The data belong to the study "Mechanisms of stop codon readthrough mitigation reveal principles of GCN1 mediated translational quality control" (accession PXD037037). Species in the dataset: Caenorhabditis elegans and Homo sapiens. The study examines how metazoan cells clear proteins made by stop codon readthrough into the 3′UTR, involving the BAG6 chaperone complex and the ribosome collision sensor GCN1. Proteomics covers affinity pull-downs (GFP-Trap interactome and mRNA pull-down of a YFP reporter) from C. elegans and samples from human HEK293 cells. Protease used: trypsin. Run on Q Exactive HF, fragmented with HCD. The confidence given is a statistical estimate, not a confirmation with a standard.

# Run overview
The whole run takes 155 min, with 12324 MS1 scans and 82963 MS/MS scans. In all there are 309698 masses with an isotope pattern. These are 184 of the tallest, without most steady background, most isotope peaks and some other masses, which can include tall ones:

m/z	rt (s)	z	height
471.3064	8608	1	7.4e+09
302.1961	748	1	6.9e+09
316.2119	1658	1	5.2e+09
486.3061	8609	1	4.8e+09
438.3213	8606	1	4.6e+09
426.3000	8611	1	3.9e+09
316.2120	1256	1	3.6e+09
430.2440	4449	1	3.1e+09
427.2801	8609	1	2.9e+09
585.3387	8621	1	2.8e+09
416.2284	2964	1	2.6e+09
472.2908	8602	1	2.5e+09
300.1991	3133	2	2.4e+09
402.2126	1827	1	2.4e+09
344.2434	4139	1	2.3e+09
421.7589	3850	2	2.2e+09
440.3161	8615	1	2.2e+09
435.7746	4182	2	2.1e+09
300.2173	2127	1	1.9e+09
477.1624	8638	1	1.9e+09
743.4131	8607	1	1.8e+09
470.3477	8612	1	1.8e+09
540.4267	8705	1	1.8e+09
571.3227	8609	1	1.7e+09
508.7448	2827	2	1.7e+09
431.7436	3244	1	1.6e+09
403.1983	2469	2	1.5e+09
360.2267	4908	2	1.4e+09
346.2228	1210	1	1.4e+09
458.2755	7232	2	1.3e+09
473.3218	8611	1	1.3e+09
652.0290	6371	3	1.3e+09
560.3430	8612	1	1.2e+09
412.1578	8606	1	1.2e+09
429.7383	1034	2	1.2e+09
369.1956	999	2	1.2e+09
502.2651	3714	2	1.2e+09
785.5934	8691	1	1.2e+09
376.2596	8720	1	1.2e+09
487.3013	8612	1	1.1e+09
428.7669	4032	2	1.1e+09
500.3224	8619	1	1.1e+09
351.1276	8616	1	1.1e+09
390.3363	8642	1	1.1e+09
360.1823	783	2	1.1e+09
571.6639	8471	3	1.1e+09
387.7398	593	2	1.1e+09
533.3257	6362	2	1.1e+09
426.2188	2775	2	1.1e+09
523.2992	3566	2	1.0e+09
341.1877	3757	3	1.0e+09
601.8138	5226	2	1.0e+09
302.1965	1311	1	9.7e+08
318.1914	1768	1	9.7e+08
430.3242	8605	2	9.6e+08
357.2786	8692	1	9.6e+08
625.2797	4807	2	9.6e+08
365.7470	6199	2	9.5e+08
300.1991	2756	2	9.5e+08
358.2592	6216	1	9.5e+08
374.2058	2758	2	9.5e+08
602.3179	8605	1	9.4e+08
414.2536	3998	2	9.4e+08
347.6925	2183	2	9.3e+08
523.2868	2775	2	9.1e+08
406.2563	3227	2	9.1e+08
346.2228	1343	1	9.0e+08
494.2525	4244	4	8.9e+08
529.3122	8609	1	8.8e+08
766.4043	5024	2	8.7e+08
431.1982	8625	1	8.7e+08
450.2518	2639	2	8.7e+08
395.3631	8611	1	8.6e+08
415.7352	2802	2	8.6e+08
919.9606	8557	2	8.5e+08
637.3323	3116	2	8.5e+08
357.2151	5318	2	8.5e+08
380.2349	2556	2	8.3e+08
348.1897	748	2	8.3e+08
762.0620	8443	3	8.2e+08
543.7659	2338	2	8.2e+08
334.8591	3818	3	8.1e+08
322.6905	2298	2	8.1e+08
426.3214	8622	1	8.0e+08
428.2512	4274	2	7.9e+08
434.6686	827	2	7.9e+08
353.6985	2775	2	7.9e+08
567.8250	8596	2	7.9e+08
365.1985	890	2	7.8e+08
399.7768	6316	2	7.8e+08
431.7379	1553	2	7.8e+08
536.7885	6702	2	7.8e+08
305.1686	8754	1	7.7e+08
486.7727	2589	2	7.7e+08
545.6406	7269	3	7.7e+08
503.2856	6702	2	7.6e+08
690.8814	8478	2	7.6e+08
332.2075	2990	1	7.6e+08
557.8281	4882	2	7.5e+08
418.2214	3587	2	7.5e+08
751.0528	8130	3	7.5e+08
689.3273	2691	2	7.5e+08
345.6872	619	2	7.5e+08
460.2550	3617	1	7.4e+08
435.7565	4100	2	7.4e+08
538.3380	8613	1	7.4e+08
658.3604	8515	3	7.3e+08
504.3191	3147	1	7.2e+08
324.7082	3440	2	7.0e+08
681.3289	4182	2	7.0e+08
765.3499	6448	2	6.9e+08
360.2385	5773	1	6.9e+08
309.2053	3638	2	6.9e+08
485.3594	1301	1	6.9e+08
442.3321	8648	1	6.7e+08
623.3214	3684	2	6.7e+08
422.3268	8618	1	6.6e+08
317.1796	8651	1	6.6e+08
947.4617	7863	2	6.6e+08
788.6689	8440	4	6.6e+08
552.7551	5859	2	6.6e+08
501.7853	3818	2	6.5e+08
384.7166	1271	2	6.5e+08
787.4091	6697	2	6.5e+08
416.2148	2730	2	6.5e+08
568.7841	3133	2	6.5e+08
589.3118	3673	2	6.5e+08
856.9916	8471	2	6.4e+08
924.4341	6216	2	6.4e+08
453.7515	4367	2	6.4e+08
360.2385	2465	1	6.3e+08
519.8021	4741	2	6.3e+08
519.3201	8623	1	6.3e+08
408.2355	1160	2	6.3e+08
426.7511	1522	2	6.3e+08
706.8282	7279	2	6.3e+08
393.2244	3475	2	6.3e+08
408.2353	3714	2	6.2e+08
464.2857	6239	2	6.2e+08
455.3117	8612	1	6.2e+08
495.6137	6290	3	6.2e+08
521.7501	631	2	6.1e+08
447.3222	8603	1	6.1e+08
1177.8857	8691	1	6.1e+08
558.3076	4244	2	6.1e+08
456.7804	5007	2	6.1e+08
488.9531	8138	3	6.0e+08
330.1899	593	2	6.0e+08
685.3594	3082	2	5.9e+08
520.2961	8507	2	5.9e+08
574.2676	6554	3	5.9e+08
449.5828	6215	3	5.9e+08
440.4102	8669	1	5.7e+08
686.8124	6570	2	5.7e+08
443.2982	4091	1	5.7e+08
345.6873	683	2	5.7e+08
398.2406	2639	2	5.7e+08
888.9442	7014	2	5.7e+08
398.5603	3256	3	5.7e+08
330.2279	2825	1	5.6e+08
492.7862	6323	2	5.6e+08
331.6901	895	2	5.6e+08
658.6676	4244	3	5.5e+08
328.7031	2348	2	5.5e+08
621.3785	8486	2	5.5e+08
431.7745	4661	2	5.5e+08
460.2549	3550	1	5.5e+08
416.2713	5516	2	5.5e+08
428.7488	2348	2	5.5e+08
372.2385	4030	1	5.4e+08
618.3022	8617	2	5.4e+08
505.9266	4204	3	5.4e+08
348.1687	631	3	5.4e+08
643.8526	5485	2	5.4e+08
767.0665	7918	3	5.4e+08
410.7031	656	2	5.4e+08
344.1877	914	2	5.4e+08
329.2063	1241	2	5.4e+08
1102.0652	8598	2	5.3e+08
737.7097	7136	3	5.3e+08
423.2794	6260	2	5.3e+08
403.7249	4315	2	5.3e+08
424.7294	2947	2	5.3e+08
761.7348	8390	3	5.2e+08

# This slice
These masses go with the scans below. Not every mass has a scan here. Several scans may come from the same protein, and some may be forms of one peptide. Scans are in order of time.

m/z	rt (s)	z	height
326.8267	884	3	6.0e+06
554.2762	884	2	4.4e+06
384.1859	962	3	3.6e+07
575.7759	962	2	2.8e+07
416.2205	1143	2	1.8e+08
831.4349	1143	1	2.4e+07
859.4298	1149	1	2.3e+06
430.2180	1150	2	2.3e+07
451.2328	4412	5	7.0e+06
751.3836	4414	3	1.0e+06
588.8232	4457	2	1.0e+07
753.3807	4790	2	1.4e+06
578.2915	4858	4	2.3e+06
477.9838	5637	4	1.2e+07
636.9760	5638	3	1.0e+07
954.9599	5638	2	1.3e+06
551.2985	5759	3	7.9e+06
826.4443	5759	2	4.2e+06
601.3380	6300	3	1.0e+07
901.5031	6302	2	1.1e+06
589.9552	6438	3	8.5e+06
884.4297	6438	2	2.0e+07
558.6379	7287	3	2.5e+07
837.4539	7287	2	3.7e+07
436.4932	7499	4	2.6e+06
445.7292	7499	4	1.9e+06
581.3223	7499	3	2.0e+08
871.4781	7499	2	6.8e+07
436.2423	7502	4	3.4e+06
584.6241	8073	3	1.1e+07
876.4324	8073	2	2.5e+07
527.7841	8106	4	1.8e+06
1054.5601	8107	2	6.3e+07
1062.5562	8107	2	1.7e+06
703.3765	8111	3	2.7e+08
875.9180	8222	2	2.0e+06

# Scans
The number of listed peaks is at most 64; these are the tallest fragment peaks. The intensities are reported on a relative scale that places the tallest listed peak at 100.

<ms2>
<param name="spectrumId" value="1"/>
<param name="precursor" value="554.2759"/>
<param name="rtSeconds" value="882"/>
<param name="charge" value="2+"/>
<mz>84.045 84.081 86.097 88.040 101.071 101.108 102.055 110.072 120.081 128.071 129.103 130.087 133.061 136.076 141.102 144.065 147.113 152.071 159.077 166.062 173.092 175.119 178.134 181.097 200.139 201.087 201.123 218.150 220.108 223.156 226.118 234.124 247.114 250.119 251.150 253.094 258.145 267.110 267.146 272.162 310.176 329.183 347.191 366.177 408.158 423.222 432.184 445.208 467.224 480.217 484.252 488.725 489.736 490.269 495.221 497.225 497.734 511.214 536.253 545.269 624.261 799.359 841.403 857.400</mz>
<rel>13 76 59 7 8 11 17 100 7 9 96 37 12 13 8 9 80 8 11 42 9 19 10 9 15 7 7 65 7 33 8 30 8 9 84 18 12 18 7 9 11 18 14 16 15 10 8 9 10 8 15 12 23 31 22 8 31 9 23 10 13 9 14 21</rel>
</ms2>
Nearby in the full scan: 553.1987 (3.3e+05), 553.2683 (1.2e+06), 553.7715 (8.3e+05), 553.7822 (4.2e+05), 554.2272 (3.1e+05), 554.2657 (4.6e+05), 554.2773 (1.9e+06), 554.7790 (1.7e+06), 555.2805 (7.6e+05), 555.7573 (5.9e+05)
Fragment assignments: none
Likeliest peptide: no confident match

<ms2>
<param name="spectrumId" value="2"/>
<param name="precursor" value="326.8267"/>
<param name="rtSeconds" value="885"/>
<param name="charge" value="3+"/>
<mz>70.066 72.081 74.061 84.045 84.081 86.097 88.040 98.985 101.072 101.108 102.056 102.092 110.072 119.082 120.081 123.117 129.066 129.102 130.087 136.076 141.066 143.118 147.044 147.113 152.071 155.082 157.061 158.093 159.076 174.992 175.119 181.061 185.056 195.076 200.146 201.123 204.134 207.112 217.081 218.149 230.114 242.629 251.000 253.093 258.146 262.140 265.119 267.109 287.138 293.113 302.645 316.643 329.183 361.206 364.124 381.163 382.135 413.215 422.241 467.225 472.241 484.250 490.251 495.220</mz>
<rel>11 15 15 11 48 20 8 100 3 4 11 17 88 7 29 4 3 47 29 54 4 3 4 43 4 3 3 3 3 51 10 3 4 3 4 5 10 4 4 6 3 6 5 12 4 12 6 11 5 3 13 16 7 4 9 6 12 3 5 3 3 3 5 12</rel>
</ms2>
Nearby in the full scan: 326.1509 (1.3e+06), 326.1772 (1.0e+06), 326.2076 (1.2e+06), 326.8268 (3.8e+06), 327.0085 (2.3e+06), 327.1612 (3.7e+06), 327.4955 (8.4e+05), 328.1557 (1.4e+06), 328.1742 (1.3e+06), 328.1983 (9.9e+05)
Fragment assignments:
immonium H	110.072
immonium K-NH3	84.081
y1-H2O	129.102
y1	147.113
y1-NH3	130.087
immonium L/I	86.097
b5 2+	316.643
y1 2+	74.061
b3	382.135
b2	253.093
b4	495.220
immonium E-H2O	84.045
immonium E	102.056
b3-H2O	364.124
immonium D	88.040
y3-H2O	329.183
b6 2+	381.163
y4 2+	242.629
y2	218.149
y2-NH3	201.123
immonium K	101.108
y4	484.250
y4-NH3	467.225
Likeliest peptide: HDELHEAK 99%

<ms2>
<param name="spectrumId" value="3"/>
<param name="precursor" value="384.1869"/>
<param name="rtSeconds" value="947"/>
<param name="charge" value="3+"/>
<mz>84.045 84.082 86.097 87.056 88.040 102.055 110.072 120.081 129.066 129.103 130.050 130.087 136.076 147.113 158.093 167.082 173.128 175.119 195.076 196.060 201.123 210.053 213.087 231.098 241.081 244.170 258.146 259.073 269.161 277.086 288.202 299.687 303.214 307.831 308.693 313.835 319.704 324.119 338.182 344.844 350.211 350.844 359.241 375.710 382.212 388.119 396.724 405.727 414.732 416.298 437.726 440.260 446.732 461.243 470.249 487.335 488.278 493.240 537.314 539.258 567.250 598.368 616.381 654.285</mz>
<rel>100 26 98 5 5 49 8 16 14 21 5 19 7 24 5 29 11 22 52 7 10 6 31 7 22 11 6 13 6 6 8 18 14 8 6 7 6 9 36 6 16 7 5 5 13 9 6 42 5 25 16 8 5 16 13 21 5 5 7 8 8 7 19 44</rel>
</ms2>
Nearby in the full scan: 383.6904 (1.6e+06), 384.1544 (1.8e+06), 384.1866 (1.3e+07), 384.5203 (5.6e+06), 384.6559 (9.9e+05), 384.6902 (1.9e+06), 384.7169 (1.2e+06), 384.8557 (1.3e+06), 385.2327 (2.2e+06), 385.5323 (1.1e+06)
Fragment assignments:
immonium E-H2O	84.045
immonium L/I	86.097
a1	102.055
immonium K-NH3	84.082
y3	416.298
y1	147.113
b2-H2O	241.081
y4	487.335
y1-H2O	129.103
y5	616.381
y1-NH3	130.087
y5-H2O 2+	299.687
y6-CH4SO 2+	350.211
y7-H2O 2+	437.726
y2	303.214
y6 2+	382.212
y4 2+	244.170
a2	231.098
y5-H2O	598.368
y5 2+	308.693
y7-CH4SO 2+	414.732
y7 2+	446.732
Likeliest peptide: EEEM[Oxidation]EALRK 99%

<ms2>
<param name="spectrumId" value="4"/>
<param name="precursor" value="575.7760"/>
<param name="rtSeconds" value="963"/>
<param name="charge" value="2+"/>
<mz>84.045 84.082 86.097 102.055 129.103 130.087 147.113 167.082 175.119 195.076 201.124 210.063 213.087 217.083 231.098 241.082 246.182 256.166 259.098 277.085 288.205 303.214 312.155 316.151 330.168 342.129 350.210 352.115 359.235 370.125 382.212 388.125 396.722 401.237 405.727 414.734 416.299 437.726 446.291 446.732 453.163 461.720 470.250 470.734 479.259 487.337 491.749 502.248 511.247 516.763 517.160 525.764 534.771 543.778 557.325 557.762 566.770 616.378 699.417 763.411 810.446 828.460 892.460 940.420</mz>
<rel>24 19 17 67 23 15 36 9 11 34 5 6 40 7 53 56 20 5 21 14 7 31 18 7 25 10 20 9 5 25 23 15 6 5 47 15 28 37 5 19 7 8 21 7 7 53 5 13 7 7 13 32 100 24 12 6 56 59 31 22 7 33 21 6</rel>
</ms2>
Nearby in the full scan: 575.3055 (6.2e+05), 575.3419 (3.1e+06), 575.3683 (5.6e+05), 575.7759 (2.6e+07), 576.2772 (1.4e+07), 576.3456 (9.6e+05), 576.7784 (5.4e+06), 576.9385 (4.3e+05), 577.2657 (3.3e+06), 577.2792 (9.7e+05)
Same neutral mass as scan 3, in a different charge state and at about the same time. The peaks in common include that scan's y1, y2, y3, y4, y5, y6 2+ and y7 2+.
Fragment assignments:
a1	102.055
y5	616.378
b2-H2O	241.082
precursor-H2O 2+	566.770
y4	487.337
a2	231.098
y7-H2O 2+	437.726
y1	147.113
y7-CH4SO	828.460
y2	303.214
y6-CH4SO	699.417
y3	416.299
b3-H2O	370.125
immonium E-H2O	84.045
precursor-CH4SO 2+	543.778
y1-H2O	129.103
y6 2+	382.212
y6	763.411
y7	892.460
y6-CH4SO 2+	350.210
y7 2+	446.732
immonium K-NH3	84.082
immonium L/I	86.097
y1-NH3	130.087
y7-CH4SO 2+	414.734
int. EM[Oxidation]	277.085
y8-H2O 2+	502.248
b4-H2O	517.160
y8 2+	511.247
Likeliest peptide: EEEM[Oxidation]EALRK 99%

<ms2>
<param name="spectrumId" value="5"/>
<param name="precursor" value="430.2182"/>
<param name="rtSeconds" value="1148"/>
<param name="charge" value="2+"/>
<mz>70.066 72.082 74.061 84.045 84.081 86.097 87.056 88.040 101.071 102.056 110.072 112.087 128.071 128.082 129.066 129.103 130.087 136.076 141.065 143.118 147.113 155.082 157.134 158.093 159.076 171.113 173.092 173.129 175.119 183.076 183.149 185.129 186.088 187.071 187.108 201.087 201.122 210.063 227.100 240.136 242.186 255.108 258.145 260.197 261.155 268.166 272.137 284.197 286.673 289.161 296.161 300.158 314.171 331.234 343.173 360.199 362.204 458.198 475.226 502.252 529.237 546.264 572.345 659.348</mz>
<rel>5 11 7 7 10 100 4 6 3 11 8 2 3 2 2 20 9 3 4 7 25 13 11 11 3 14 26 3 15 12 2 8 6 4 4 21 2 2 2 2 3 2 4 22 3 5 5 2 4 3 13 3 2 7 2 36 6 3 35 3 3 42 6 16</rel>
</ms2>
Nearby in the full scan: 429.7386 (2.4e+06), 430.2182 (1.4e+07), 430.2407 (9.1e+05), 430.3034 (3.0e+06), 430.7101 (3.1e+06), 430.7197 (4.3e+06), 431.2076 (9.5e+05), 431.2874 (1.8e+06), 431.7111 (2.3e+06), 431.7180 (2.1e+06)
Fragment assignments:
immonium L/I	86.097
y5	546.264
y3	360.199
y4	475.226
a2	173.092
b2	201.087
y6	659.348
y1	175.119
b3-H2O	296.161
b2-H2O	183.076
a1	102.056
int. AL-CO	157.134
y1-NH3	158.093
int. AL	185.129
immonium E-H2O	84.045
int. AN	186.088
immonium D	88.040
y2-NH3	272.137
int. AD	187.071
immonium N	87.056
y5-NH3	529.237
y2	289.161
int. AD-CO	159.076
y4-NH3	458.198
int. LAD	300.158
y3-NH3	343.173
b3	314.171
immonium R-NH3	112.087
Likeliest peptide: EALADANR 99%

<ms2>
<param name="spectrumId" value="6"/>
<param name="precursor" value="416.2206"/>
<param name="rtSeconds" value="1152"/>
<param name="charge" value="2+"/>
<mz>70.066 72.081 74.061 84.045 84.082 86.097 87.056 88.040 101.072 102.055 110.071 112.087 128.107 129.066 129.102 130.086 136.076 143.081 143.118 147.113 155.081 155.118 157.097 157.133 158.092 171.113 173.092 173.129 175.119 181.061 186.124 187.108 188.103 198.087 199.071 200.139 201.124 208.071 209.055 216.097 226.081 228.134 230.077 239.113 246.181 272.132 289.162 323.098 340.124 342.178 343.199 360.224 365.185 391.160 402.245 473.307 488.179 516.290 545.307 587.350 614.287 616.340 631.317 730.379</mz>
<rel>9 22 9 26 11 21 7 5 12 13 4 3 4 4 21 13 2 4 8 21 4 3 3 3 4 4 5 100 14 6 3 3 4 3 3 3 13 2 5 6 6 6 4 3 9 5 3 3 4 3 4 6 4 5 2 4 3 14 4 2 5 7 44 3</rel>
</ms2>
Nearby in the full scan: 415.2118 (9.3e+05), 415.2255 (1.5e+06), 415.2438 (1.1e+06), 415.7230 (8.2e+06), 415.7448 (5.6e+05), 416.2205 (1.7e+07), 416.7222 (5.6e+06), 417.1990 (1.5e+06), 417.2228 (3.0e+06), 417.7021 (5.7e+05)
Fragment assignments:
a2	173.129
y5	631.317
immonium V	72.081
immonium L/I	86.097
y1	175.119
y4	516.290
b2	201.124
a1	74.061
immonium N	87.056
int. NL	228.134
y5-NH3	614.287
immonium D	88.040
int. DN	230.077
y1-NH3	158.092
y2	289.162
y6	730.379
int. NL-CO	200.139
int. NLN	342.178
immonium R-NH3	112.087
y3	402.245
Likeliest peptide: TVDNLNR 99%

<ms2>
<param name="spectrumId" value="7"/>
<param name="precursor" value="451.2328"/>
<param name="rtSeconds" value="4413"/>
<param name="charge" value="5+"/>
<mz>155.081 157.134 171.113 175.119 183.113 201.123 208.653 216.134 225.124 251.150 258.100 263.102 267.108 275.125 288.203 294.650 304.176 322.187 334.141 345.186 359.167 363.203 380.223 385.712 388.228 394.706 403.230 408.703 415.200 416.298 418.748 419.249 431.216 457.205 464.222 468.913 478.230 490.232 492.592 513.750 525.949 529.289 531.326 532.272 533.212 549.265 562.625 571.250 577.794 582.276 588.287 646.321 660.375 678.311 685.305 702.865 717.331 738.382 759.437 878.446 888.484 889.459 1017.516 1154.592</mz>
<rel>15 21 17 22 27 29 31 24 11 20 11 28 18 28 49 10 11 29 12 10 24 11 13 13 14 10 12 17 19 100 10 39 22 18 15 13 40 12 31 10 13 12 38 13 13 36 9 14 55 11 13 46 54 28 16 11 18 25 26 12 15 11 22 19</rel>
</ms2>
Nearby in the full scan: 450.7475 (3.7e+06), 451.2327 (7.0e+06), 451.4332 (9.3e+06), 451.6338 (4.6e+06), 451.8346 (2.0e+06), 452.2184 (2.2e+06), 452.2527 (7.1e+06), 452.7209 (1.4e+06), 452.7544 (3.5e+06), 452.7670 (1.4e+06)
Fragment assignments:
y3	416.298
y9 2+	577.794
y5	660.375
y10 2+	646.321
b4	478.230
y4	531.326
b5	549.265
y3 2+	208.653
y12 3+	492.592
int. ALH	322.187
int. FD	263.102
int. HH	275.125
b6	678.311
y6	759.437
y12 2+	738.382
b2	216.134
y8	1017.516
y10 3+	431.216
int. LH	251.150
y9	1154.592
int. HE	267.108
int. VA	171.113
y7	888.484
int. HHEE	533.212
y11 3+	468.913
y6 2+	380.223
int. FDA	334.141
y11 2+	702.865
b3	363.203
b3-H2O	345.186
Likeliest peptide: SKFDAEVALHHEEVEDLRK 99%

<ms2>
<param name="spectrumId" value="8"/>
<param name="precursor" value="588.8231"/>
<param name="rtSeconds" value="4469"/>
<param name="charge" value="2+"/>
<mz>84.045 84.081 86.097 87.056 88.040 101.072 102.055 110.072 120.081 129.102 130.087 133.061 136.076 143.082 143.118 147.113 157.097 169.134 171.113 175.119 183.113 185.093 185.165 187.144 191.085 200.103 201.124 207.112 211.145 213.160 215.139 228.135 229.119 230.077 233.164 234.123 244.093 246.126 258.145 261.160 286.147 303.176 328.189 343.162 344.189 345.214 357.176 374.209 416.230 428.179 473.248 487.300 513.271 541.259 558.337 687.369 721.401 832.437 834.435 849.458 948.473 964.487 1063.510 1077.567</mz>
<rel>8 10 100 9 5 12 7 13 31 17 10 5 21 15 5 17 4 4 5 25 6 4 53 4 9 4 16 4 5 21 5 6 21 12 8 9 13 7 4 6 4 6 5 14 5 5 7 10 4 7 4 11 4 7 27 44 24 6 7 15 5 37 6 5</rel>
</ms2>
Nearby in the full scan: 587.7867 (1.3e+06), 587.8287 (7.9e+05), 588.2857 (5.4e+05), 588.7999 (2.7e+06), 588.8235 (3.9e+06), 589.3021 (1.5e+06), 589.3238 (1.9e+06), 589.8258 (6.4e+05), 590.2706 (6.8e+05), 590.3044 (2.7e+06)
Fragment assignments:
immonium L/I	86.097
a2	185.165
y8	964.487
y5	558.337
y1	175.119
y6	721.401
int. LD	229.119
b2	213.160
immonium Y	136.076
int. LD-CO	201.124
y7	849.458
int. DQ	244.093
immonium Q	101.072
y4	487.300
immonium Q-NH3	84.045
int. LDQ	357.176
y2	303.176
y7-NH3	832.437
b3	328.189
y9	1077.567
immonium D	88.040
y2-NH3	286.147
int. AQ	200.103
Likeliest peptide: VLDQYALAQR 99%

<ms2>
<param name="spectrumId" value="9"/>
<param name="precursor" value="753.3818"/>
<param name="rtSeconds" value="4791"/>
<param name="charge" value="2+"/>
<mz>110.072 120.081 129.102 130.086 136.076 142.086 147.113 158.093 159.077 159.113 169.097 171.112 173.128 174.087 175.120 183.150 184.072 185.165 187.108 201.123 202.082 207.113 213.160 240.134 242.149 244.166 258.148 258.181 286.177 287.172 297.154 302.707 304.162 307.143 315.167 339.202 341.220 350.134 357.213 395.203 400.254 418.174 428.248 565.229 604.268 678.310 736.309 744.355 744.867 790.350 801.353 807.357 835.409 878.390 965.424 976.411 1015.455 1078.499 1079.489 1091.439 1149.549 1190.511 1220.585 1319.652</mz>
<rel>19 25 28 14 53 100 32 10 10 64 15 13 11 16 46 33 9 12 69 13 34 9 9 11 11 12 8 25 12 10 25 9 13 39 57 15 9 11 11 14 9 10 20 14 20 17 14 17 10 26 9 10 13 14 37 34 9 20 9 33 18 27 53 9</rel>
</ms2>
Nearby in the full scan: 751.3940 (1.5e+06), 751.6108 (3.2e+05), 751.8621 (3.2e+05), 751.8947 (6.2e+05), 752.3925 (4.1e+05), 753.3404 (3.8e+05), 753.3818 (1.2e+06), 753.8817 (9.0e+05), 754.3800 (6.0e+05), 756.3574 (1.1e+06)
Fragment assignments:
a1	159.113
y11	1220.585
y2	307.143
y8	965.424
y1	147.113
y1-H2O	129.102
a2	258.181
y9	1078.499
b4	428.248
y10	1149.549
y5	678.310
b3-H2O	339.202
y1-NH3	130.086
y4	565.229
y7	878.390
b2	286.177
int. VAA	242.149
b3	357.213
y3-H2O	418.174
precursor-NH3 2+	744.867
y6	807.357
a4	400.254
y12	1319.652
Likeliest peptide: K[Carboxymethyl]VAALSAELEEC[Carbamidomethyl]K 75%

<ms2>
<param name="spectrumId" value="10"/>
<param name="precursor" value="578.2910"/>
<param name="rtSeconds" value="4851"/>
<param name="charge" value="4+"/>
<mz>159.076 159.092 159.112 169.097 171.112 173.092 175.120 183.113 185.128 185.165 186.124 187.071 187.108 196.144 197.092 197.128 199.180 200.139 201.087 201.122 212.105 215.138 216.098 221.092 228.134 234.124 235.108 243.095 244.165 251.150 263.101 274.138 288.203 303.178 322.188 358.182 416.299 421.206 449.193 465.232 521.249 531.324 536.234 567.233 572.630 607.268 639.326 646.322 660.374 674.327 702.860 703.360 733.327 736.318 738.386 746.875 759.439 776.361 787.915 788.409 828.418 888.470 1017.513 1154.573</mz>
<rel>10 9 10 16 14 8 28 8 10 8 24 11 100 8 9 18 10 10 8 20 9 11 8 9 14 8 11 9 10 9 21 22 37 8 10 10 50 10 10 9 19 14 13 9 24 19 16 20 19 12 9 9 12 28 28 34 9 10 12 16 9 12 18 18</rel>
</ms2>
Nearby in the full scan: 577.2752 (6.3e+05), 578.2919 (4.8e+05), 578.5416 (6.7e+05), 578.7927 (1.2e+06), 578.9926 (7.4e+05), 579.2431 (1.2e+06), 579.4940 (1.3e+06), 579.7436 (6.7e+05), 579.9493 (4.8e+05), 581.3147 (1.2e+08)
Against scan 7, the neutral mass is about 58.01 Da heavier. Shared peaks include scan 7's y5, y6, y7, y8, y9, y10 2+, y11 2+ and y12 2+. Moved by the same mass: that scan's b2 to 274.138, b3 to 421.206, b4 to 536.234, b5 to 607.268, b6 to 736.318.
Fragment assignments:
y3	416.299
y12 2+	738.386
b6	736.318
b2	274.138
y10 2+	646.322
y5	660.374
b5	607.268
y9	1154.573
y8	1017.513
y4	531.324
b4	536.234
y7	888.470
y13 2+	787.915
int. ALH	322.188
y3-NH3 2+	200.139
b3	421.206
b13 2+	776.361
y6	759.439
y11 2+ isotope	703.360
y11 2+	702.860
Likeliest peptide: SK[Carboxymethyl]FDAEVALHHEEVEDLRK 75%

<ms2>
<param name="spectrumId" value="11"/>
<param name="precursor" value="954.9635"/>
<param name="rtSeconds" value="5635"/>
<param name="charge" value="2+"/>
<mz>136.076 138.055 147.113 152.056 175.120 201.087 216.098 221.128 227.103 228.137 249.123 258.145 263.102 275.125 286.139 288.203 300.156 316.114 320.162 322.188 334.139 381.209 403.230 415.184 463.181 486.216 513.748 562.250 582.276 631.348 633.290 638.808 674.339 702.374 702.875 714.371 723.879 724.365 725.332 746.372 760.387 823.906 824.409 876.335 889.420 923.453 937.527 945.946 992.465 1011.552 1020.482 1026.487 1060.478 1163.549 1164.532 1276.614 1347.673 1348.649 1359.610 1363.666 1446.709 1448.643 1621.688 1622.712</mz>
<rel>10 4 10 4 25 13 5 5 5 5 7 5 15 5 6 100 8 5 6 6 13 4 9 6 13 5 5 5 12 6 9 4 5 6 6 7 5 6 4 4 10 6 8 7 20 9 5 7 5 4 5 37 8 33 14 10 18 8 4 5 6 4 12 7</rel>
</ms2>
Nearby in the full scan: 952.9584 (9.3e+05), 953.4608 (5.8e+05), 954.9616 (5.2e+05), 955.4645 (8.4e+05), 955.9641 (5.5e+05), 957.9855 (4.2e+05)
Fragment assignments:
y2	288.203
y8	1026.487
y9	1163.549
y1	175.120
y7	889.420
y11	1347.673
b2	263.102
b3	334.139
int. AE	201.087
b4	463.181
b14	1621.688
y9 2+	582.276
y10	1276.614
y6	760.387
b6	633.290
y3	403.230
int. AEV	300.156
y14 2+ isotope	824.409
precursor-H2O 2+	945.946
y14 2+	823.906
int. DAEV	415.184
y12	1446.709
int. ALH	322.188
y5	631.348
y12 2+	723.879
y8 2+	513.748
int. DAE	316.114
int. HH	275.125
b9	1020.482
b5	562.250
y11 2+	674.339
y10 2+	638.808
b12-H2O	1359.610
b7	746.372
Likeliest peptide: FDAEVALHHEEVEDLR 99%

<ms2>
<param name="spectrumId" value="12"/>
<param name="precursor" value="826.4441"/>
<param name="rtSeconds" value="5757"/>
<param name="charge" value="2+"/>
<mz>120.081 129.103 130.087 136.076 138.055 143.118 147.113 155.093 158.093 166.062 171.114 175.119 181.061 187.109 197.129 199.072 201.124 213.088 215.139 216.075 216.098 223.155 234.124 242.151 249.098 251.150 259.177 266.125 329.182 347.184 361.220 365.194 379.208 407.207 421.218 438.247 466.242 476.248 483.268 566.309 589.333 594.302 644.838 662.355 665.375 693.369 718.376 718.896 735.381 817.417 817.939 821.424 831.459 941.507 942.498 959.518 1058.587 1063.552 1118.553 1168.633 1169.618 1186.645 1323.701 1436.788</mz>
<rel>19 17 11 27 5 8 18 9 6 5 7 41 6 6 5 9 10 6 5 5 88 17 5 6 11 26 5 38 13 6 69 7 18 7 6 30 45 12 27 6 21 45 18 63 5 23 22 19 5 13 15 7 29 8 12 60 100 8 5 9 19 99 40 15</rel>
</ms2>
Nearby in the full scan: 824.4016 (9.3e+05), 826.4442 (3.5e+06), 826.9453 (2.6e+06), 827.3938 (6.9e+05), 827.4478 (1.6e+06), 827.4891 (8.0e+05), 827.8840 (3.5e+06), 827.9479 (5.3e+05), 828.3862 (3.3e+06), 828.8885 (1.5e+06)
Fragment assignments:
y9	1058.587
y10	1186.645
b2	216.098
y3	361.220
y11 2+	662.355
y8	959.518
b5	594.302
b4	466.242
y1	175.119
y11	1323.701
int. HQ	266.125
a4	438.247
y7	831.459
int. LH	251.150
b6	693.369
y6	718.376
y5	589.333
y10-NH3	1169.618
y12 2+	718.896
int. QLH	379.208
int. LH-CO	223.155
y12	1436.788
b3	329.182
y4	476.248
y8-NH3	942.498
b2-NH3	199.072
y10-H2O	1168.633
y8-H2O	941.507
b9	1063.552
int. HQV	365.194
b7	821.424
a5	566.309
y1-NH3	158.093
int. QL	242.151
int. SV	187.109
a6	665.375
Likeliest peptide: SQLHQVQLELDSVR 99%

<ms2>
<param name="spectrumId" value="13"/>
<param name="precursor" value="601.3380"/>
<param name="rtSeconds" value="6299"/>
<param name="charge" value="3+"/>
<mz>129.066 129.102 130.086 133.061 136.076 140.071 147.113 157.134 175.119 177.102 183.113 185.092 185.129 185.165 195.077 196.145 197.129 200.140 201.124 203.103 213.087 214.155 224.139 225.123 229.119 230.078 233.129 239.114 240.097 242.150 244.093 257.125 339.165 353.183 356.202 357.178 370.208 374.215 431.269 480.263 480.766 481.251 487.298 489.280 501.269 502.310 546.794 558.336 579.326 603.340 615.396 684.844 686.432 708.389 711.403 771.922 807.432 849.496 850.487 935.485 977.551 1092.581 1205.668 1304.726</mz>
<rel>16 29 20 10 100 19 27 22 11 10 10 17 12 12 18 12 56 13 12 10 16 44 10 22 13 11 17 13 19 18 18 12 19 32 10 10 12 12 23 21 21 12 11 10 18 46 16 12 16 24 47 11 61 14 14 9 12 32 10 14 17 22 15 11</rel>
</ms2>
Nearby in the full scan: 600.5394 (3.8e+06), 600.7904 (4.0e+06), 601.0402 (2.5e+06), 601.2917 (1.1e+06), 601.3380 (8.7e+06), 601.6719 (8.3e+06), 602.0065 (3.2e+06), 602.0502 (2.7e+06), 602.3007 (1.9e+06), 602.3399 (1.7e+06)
Fragment assignments:
immonium Y	136.076
y6	686.432
y5	615.396
y4	502.310
a2	214.155
y7	849.496
b3-NH3	353.183
y1-H2O	129.102
y1	147.113
y10 2+	603.340
y3	431.269
y9	1092.581
int. AL-CO	157.134
b2-NH3	225.123
y8-NH3 2+	480.766
b4-H2O	480.263
y1-NH3	130.086
b2	242.150
int. DQ	244.093
y8	977.551
b5-H2O	579.326
y9 2+	546.794
y10	1205.668
b8-H2O	935.485
y12-NH3 2+	708.389
int. LD	229.119
int. AL	185.129
int. QQ	257.125
int. LD-CO	201.124
b7-H2O	807.432
b3	370.208
y11	1304.726
y8 2+	489.280
int. AQR	356.202
int. LDQ	357.178
b2-H2O	224.139
y13-H2O 2+	771.922
Likeliest peptide: QLQQVLDQYALAQRK 99%

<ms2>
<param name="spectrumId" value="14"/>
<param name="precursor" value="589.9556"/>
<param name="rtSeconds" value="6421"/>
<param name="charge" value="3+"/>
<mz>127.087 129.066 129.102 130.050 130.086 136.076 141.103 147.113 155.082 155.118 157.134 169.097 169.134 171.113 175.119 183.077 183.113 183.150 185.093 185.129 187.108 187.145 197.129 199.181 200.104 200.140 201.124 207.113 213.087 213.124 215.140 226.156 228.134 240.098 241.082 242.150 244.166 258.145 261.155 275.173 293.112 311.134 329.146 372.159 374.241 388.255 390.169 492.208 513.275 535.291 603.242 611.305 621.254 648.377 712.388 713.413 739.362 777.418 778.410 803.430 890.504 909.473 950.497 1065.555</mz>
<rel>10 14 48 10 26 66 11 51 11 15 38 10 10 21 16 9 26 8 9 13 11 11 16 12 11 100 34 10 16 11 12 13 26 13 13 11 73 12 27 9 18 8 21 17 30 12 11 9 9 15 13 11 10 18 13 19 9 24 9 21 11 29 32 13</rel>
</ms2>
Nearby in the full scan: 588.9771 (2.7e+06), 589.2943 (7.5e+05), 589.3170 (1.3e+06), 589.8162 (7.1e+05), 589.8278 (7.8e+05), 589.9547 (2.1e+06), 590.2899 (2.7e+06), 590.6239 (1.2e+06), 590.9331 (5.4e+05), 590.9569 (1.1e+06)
Fragment assignments:
immonium Y	136.076
y1	147.113
y1-H2O	129.102
y1-NH3	130.086
y6	777.418
b3	329.146
y5	648.377
int. EIM[Oxidation]-H2O	372.159
y4	535.291
b5-H2O	603.242
y3	388.255
y2-NH3	258.145
b2	200.104
int. EIM[Oxidation]	390.169
y7	890.504
b5	621.254
y2	275.173
b2-NH3	183.077
b4	492.208
b3-H2O	311.134
Likeliest peptide: QAEYEEQIEIM[Oxidation]LQK 99%

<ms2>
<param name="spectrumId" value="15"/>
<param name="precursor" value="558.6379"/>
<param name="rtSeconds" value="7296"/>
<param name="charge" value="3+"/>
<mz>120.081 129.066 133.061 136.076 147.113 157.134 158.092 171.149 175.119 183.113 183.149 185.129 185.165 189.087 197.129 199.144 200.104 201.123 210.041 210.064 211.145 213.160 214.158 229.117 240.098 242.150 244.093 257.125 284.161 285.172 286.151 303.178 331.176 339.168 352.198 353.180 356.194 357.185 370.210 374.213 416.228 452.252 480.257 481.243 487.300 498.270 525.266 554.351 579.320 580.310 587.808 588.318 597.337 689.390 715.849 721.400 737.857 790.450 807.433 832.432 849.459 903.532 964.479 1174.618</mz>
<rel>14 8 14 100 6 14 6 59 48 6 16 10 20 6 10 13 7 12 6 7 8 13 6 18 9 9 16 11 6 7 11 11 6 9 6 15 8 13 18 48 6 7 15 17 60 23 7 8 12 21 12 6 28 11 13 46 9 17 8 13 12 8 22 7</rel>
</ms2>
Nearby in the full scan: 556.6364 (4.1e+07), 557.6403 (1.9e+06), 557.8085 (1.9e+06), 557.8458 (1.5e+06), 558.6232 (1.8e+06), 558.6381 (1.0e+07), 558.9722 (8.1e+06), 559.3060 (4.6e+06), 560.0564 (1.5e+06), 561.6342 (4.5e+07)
Compared with scan 13, the neutral mass is about 128.10 Da lighter. Recurring here: that scan's b2 and b3. Shifted by that mass: scan 13's y4 to 374.213 (y3 here), y5 to 487.300 (y4 here), y7 to 721.400 (y6 here), y8 to 849.459 (y7 here), y9 to 964.479 (y8 here).
Fragment assignments:
immonium Y	136.076
y4	487.300
y3	374.213
y1	175.119
y6	721.400
b5	597.337
b4	498.270
y8	964.479
b5-NH3	580.310
int. VL-CO	185.165
b3	370.210
int. LD	229.117
b4-NH3	481.243
int. DQ	244.093
b3-NH3	353.180
b4-H2O	480.257
int. AL-CO	157.134
y7-NH3	832.432
int. VL	213.160
y3-NH3	357.185
b5-H2O	579.320
y7	849.459
int. LD-CO	201.123
int. QQ	257.125
y2	303.178
y2-NH3	286.151
int. AL	185.129
b2	242.150
b7-H2O	807.433
int. QQV	356.194
int. AQ	200.104
b3-H2O	352.198
a2	214.158
y1-NH3	158.092
Likeliest peptide: QLQQVLDQYALAQR 99%

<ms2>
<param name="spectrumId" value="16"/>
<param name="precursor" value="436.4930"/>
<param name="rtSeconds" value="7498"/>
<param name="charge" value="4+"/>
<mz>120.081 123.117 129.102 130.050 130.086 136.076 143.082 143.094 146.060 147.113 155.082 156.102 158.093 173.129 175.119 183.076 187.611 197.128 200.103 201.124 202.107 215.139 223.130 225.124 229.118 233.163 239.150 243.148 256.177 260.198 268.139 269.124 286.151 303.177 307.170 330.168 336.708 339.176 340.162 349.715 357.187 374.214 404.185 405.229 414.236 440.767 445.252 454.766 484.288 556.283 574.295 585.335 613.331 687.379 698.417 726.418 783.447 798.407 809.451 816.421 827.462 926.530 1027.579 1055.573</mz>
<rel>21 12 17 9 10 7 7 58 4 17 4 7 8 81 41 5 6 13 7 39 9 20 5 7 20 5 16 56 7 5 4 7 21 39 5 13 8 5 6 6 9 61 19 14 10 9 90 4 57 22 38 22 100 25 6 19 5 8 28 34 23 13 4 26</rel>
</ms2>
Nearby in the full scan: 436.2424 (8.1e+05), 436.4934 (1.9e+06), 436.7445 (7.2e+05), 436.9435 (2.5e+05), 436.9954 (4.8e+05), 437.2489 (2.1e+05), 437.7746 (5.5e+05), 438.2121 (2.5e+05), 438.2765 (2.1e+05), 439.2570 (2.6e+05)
Fragment assignments:
b5	613.331
y4	445.252
int. TV-CO	173.129
y3	374.214
b4	484.288
y1	175.119
int. TV	201.124
y2	303.177
y5	574.295
y7	816.421
b7-H2O	809.451
b9	1055.573
y6	687.379
b7	827.462
a5	585.335
y5-H2O	556.283
y2-NH3	286.151
int. ID	229.118
int. IT	215.139
b6	726.418
b2-NH3	239.150
b7-H2O 2+	405.229
int. IT-H2O	197.128
int. TVE	330.168
b8	926.530
b7 2+	414.236
y3-NH3	357.187
y7-H2O	798.407
y1-NH3	158.093
int. AQ	200.103
int. AA	143.082
b2	256.177
y3 2+	187.611
a6	698.417
y4 2+	223.130
b5 2+	307.170
a9	1027.579
b8-H2O 2+	454.766
Likeliest peptide: VRIDEITVELEAAQR selected as M+1 99%

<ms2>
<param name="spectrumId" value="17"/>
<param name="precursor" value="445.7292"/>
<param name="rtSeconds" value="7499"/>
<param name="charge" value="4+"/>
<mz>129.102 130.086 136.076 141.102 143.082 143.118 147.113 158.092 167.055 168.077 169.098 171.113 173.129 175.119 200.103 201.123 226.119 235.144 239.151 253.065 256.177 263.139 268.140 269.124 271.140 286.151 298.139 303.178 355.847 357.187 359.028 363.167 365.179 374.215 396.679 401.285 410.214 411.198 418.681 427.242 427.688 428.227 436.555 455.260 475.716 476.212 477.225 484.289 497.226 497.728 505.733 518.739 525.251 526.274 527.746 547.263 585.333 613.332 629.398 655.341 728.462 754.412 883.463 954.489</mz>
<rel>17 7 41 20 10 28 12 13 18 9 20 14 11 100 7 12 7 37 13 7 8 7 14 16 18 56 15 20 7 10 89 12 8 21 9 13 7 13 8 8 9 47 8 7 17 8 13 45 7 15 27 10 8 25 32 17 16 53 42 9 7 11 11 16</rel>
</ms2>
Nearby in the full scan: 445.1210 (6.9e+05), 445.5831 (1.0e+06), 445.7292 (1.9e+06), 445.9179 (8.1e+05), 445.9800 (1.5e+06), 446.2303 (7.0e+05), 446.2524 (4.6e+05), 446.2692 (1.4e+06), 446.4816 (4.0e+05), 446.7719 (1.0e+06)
Fragment assignments:
y1	175.119
y2-NH3	286.151
b5	613.332
y4-NH3	428.227
b4	484.289
y9 2+	527.746
y3	374.215
y2	303.178
int. AAQ	271.140
b9 2+	547.263
a5	585.333
y8 2+	477.225
b2-NH3	239.151
y1-NH3	158.092
y9-H2O 2+	518.739
y3-NH3	357.187
y7 2+	427.688
y4-H2O	427.242
y7-H2O 2+	418.681
b2	256.177
b8-NH3 2+	455.260
Likeliest peptide: VRIDEITVELEAAQR plus a calcium ion in place of two protons (+37.947 Da), site not determined 90%

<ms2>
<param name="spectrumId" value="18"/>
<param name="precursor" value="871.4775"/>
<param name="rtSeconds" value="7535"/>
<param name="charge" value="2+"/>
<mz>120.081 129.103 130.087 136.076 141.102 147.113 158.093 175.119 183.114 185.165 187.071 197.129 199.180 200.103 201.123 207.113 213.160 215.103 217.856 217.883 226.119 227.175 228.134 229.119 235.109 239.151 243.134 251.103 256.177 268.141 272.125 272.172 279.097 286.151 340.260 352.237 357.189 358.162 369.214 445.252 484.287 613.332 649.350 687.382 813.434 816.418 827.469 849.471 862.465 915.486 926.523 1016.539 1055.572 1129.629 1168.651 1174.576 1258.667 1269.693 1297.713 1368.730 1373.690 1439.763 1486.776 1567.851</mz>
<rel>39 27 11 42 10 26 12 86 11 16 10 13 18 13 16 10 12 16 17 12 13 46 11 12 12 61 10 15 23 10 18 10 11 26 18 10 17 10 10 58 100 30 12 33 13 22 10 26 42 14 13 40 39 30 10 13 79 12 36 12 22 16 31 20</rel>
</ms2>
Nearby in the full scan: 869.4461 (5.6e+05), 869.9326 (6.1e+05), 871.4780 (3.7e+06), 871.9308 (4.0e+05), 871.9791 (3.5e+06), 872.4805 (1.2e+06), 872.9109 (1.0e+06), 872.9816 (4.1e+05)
Relative to scan 17, the neutral mass is about 37.95 Da lighter. The peaks in common include scan 17's b2, b4, b5 and y1.
Fragment assignments:
b4	484.287
y1	175.119
y11	1258.667
b2-NH3	239.151
y4	445.252
precursor-H2O 2+	862.465
y9	1016.539
b9	1055.572
b11	1297.713
y6	687.382
y13	1486.776
y10	1129.629
b5	613.332
y2-NH3	286.151
b2	256.177
y7	816.418
y12	1373.690
b14	1567.851
int. EAA	272.125
y3-NH3	357.189
int. TV	201.123
b13	1439.763
y8	915.486
int. AQ	200.103
y14-NH3 2+	813.434
b8	926.523
b11 2+	649.350
b12	1368.730
int. ID	229.119
y1-NH3	158.093
int. TV-H2O	183.114
b7	827.469
int. EI	243.134
b3-NH3	352.237
int. IDE	358.162
b10	1168.651
Likeliest peptide: VRIDEITVELEAAQR 99%

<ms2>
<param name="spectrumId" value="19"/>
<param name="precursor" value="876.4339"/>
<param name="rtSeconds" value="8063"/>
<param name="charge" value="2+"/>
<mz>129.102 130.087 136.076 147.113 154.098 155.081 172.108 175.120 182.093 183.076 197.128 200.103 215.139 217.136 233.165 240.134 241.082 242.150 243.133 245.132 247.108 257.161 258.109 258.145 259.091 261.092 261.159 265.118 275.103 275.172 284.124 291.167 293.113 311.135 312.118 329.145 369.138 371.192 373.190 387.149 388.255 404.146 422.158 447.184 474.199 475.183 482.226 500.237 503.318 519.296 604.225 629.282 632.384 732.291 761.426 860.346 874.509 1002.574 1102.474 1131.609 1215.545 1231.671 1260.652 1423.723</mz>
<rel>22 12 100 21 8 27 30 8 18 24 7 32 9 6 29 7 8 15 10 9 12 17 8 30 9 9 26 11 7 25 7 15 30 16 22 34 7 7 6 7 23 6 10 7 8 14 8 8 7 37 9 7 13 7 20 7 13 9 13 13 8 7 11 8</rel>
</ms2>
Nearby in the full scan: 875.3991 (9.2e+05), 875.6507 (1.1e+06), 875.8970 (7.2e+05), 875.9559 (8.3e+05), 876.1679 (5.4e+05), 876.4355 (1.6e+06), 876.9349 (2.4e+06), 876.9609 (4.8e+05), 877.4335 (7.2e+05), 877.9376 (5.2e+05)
Against scan 14, this peptide measures about 15.99 Da lighter. The peaks in common include that scan's b2, b3, y1, y2 and y3. Moved by the same mass: that scan's y4 to 519.296, y5 to 632.384, y6 to 761.426, y7 to 874.509.
Fragment assignments:
immonium Y	136.076
y4	519.296
b3	329.145
b2	200.103
y2-NH3	258.145
a2	172.108
int. EY	293.113
y2	275.172
b2-NH3	183.076
y3	388.255
y1-H2O	129.102
b3-NH3	312.118
y1	147.113
y6	761.426
b2-H2O	182.093
y2-H2O	257.161
b3-H2O	311.135
int. QI	242.150
b4-NH3	475.183
y7	874.509
b9-H2O	1102.474
y9	1131.609
y5	632.384
y1-NH3	130.087
y10	1260.652
int. EY-CO	265.118
int. IE	243.133
int. EYE	422.158
y8	1002.574
int. IE-CO	215.139
int. EE	259.091
int. IM	245.132
b5-NH3	604.225
int. EE-H2O	241.082
b10-H2O	1215.545
int. EQ	258.109
y11	1423.723
b4-H2O	474.199
int. EEQI	500.237
int. EEQ-H2O	369.138
b7-H2O	860.346
int. EQI	371.192
int. EEQ	387.149
int. EY-H2O	275.103
b6-H2O	732.291
int. EYE-H2O	404.146
int. IM-CO	217.136
int. MLQ	373.190
Likeliest peptide: QAEYEEQIEIMLQK 99%

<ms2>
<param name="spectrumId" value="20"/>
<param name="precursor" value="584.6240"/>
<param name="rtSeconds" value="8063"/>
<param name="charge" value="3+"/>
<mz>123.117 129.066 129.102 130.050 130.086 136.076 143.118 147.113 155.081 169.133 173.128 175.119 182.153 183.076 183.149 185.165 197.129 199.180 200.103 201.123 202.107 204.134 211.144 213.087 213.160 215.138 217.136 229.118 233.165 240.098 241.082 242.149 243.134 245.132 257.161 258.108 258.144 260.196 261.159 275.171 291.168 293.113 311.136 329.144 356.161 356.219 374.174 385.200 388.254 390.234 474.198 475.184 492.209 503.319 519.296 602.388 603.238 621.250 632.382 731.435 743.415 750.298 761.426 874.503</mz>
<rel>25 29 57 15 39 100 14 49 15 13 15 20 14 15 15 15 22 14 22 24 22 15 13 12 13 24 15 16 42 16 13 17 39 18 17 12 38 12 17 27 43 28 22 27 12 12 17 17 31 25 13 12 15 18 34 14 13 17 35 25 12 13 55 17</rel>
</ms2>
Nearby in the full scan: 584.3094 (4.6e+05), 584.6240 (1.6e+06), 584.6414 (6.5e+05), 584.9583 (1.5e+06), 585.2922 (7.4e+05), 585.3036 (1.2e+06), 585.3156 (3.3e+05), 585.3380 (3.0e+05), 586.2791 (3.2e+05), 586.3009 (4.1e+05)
The same neutral mass as scan 19, in a different charge state and at about the same time. Recurring here: that scan's b3, y1, y2, y3, y4, y5, y6 and y7.
Fragment assignments:
immonium Y	136.076
y1-H2O	129.102
y6	761.426
y1	147.113
y1-NH3	130.086
int. IE	243.134
y2-NH3	258.144
y5	632.382
y4	519.296
y3	388.254
int. EY	293.113
b3	329.144
y2	275.171
int. IE-CO	215.138
b2	200.103
b3-H2O	311.136
int. IM	245.132
y2-H2O	257.161
b5	621.250
int. EIM	374.174
y7	874.503
int. QI	242.149
int. EQ-H2O	240.098
b4	492.209
b2-NH3	183.076
int. IM-CO	217.136
b6	750.298
b4-H2O	474.198
b5-H2O	603.238
int. IEI	356.219
b4-NH3	475.184
int. EQ	258.108
int. EIM-H2O	356.161
y6-H2O	743.415
Likeliest peptide: QAEYEEQIEIMLQK 99%

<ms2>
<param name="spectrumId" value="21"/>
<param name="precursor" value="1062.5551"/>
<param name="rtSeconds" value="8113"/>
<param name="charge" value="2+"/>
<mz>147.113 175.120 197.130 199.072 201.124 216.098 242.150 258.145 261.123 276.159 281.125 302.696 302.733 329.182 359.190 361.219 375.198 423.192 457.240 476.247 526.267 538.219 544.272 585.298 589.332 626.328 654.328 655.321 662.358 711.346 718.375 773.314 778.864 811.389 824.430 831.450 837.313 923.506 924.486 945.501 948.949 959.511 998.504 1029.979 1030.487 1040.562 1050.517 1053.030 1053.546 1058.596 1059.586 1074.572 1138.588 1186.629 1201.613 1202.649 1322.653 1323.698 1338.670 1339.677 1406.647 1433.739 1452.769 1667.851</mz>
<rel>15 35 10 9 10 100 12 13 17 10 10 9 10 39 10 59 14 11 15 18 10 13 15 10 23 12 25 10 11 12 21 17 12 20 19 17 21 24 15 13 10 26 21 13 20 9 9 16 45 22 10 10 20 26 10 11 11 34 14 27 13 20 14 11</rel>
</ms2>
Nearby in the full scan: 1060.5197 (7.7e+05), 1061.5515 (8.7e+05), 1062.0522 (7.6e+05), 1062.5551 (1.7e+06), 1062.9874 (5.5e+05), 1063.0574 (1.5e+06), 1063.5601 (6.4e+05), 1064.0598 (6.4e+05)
Relative to scan 12, this peptide measures about 472.22 Da heavier. The peaks in common include that scan's y3, y4, y5, y6, y7, y8, y9 and y10.
Fragment assignments:
b2	216.098
y3	361.219
precursor-H2O 2+	1053.546
b3	329.182
y1	175.120
y11	1339.677
y10	1186.629
y8	959.511
b6-H2O	654.328
y5	589.332
y9	1058.596
y6	718.375
y4	476.247
y7	831.450
b5	544.272
b4	457.240
y12	1452.769
int. QL	242.150
y14	1667.851
y11-NH3	1322.653
b5-H2O	526.267
b2-NH3	199.072
y9-H2O	1040.562
Likeliest peptide: SQLQSQLH[Oxidation]QVQLELDSVR 50%

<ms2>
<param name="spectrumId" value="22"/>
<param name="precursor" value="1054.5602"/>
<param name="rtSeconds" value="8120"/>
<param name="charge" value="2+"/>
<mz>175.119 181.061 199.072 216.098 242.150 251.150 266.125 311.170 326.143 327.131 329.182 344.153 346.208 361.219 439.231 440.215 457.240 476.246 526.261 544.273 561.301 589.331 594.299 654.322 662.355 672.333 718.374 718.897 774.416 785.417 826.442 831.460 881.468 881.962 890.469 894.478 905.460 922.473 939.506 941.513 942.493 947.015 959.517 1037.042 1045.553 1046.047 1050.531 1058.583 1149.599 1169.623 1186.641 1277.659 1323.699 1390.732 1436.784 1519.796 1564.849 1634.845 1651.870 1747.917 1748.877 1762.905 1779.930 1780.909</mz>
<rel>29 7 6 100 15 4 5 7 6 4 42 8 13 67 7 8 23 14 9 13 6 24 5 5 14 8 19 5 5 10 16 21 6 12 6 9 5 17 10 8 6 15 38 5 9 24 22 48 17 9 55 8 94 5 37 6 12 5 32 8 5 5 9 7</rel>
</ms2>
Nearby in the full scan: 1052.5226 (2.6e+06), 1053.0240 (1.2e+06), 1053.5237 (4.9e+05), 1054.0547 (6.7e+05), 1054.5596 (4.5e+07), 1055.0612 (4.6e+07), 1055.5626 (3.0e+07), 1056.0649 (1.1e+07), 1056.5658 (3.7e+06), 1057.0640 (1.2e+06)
Against scan 12, the neutral mass is about 456.23 Da heavier. The peaks in common include that scan's y7, y8, y9, y10, y11, y11 2+, y12 and y12 2+. Moved by the same mass: that scan's b4 to 922.473 (b8 here), b5 to 1050.531 (b9 here), b6 to 1149.599 (b10 here), b7 to 1277.659 (b11 here), b9 to 1519.796 (b13 here).
Fragment assignments:
b2	216.098
y11	1323.699
y3	361.219
y10	1186.641
y9	1058.583
b3	329.182
y8	959.517
y12	1436.784
y14	1651.870
y1	175.119
y5	589.331
precursor-NH3 2+	1046.047
b4	457.240
b9	1050.531
y7	831.460
y6	718.374
b8	922.473
b10	1149.599
y14 2+	826.442
y16 2+	947.015
int. QL	242.150
y4	476.246
y11 2+	662.355
b5	544.273
y15-NH3 2+	881.962
y13	1564.849
b7	785.417
precursor-H2O 2+	1045.553
y10-NH3	1169.623
y15	1779.930
b5-H2O	526.261
a8	894.478
b6	672.333
int. QSQ	344.153
b11	1277.659
y8-H2O	941.513
b4-NH3	440.215
b4-H2O	439.231
b3-H2O	311.170
y15-H2O 2+	881.468
y8-NH3	942.493
b2-NH3	199.072
y15 2+	890.469
int. QSQ-H2O	326.143
b13	1519.796
b12	1390.732
b6-H2O	654.322
int. HQ	266.125
y15-NH3	1762.905
y13-NH3 2+	774.416
y12 2+	718.897
y14-NH3	1634.845
int. LH	251.150
Likeliest peptide: SQLQSQLHQVQLELDSVR 99%

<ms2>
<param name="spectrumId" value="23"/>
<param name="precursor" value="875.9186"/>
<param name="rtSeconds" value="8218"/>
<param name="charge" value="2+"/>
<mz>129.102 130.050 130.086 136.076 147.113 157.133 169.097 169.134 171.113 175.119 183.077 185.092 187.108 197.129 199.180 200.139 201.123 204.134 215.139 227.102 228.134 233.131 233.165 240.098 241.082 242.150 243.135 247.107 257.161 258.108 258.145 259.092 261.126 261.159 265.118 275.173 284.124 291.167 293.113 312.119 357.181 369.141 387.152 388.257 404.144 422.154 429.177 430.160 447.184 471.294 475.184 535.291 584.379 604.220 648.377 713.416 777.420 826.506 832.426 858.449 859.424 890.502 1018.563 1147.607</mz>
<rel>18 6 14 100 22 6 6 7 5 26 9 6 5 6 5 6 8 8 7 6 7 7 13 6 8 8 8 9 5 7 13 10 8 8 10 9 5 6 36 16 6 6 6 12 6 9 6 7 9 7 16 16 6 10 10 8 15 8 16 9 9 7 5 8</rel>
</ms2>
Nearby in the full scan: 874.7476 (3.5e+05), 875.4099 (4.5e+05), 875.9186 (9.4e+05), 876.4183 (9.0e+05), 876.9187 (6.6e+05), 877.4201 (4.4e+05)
Against scan 14, this peptide measures about 17.02 Da lighter. Shared peaks include scan 14's y1, y2, y3, y4, y5, y6 and y7. Moved by the same mass: scan 14's b2 to 183.077, b3 to 312.119, b4 to 475.184, b5 to 604.220.
Fragment assignments:
immonium Y	136.076
int. EY	293.113
y1	147.113
y1-H2O	129.102
b3	312.119
b4	475.184
y4	535.291
y6	777.420
y1-NH3	130.086
y2-NH3	258.145
y3	388.257
b5	604.220
int. EE	259.092
y5	648.377
int. EY-CO	265.118
int. EYE	422.154
b2	183.077
y2	275.173
int. IM[Oxidation]	261.126
int. EE-H2O	241.082
int. QI	242.150
y6-CH4SO	713.416
y9	1147.607
y7-CH4SO	826.506
int. IE	243.135
int. IE-CO	215.139
int. EQ	258.108
y7	890.502
int. IM[Oxidation]-CO	233.131
y4-CH4SO	471.294
int. EEQ	387.152
y5-CH4SO	584.379
int. EEQ-H2O	369.141
int. EYE-H2O	404.144
int. EQ-H2O	240.098
a3	284.124
y8	1018.563
y2-H2O	257.161
Likeliest peptide: [Gln->pyro-Glu]-QAEYEEQIEIM[Oxidation]LQK 99%

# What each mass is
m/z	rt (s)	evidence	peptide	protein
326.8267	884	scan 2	HDELHEAK	unc-15
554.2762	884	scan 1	no label	-
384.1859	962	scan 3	EEEM[Oxidation]EALRK	unc-15
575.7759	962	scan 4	EEEM[Oxidation]EALRK	unc-15
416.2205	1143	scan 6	TVDNLNR	unc-15
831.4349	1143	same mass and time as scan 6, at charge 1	TVDNLNR	unc-15
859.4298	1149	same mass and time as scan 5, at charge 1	EALADANR	unc-15
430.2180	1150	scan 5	EALADANR	unc-15
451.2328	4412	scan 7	SKFDAEVALHHEEVEDLRK	unc-15
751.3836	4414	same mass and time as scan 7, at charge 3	SKFDAEVALHHEEVEDLRK	unc-15
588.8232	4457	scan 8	VLDQYALAQR	unc-15
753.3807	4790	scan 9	K[Carboxymethyl]VAALSAELEEC[Carbamidomethyl]K (uncertain)	unc-15, if the peptide is right
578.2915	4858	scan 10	SK[Carboxymethyl]FDAEVALHHEEVEDLRK (uncertain)	unc-15, if the peptide is right
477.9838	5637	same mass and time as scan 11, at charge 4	FDAEVALHHEEVEDLR	unc-15
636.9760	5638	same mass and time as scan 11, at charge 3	FDAEVALHHEEVEDLR	unc-15
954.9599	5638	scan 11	FDAEVALHHEEVEDLR	unc-15
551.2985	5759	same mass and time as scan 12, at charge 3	SQLHQVQLELDSVR	unc-15
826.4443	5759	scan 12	SQLHQVQLELDSVR	unc-15
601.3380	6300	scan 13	QLQQVLDQYALAQRK	unc-15
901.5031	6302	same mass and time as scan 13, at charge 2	QLQQVLDQYALAQRK	unc-15
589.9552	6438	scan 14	QAEYEEQIEIM[Oxidation]LQK	unc-15
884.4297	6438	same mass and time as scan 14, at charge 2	QAEYEEQIEIM[Oxidation]LQK	unc-15
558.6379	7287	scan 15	QLQQVLDQYALAQR	unc-15
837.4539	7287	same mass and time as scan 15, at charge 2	QLQQVLDQYALAQR	unc-15
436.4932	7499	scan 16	VRIDEITVELEAAQR selected as M+1	unc-15
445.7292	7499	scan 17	VRIDEITVELEAAQR + a calcium ion in place of two protons (+37.947 Da) (site open)	unc-15
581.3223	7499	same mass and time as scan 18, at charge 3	VRIDEITVELEAAQR	unc-15
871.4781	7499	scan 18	VRIDEITVELEAAQR	unc-15
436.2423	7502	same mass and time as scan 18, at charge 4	VRIDEITVELEAAQR	unc-15
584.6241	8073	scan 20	QAEYEEQIEIMLQK	unc-15
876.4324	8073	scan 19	QAEYEEQIEIMLQK	unc-15
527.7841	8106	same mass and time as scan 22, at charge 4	SQLQSQLHQVQLELDSVR	unc-15
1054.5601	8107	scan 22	SQLQSQLHQVQLELDSVR	unc-15
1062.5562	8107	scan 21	SQLQSQLH[Oxidation]QVQLELDSVR (uncertain)	unc-15, if the peptide is right
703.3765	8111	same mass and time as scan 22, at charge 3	SQLQSQLHQVQLELDSVR	unc-15
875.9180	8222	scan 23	[Gln->pyro-Glu]-QAEYEEQIEIM[Oxidation]LQK	unc-15

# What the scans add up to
- Scans 2, 3, 4, 5, 6, 7, 8, 11, 12, 13, 14, 15, 16, 17, 18, 19, 20, 22 and 23: 13 peptides of Paramyosin (unc-15, P10567). These scans cover residues 254-271, 300-318, 324-337, 385-399, 433-448, 507-515, 556-562 and 591-605 of its 872 residues. Scans 9, 10 and 21 may belong here too.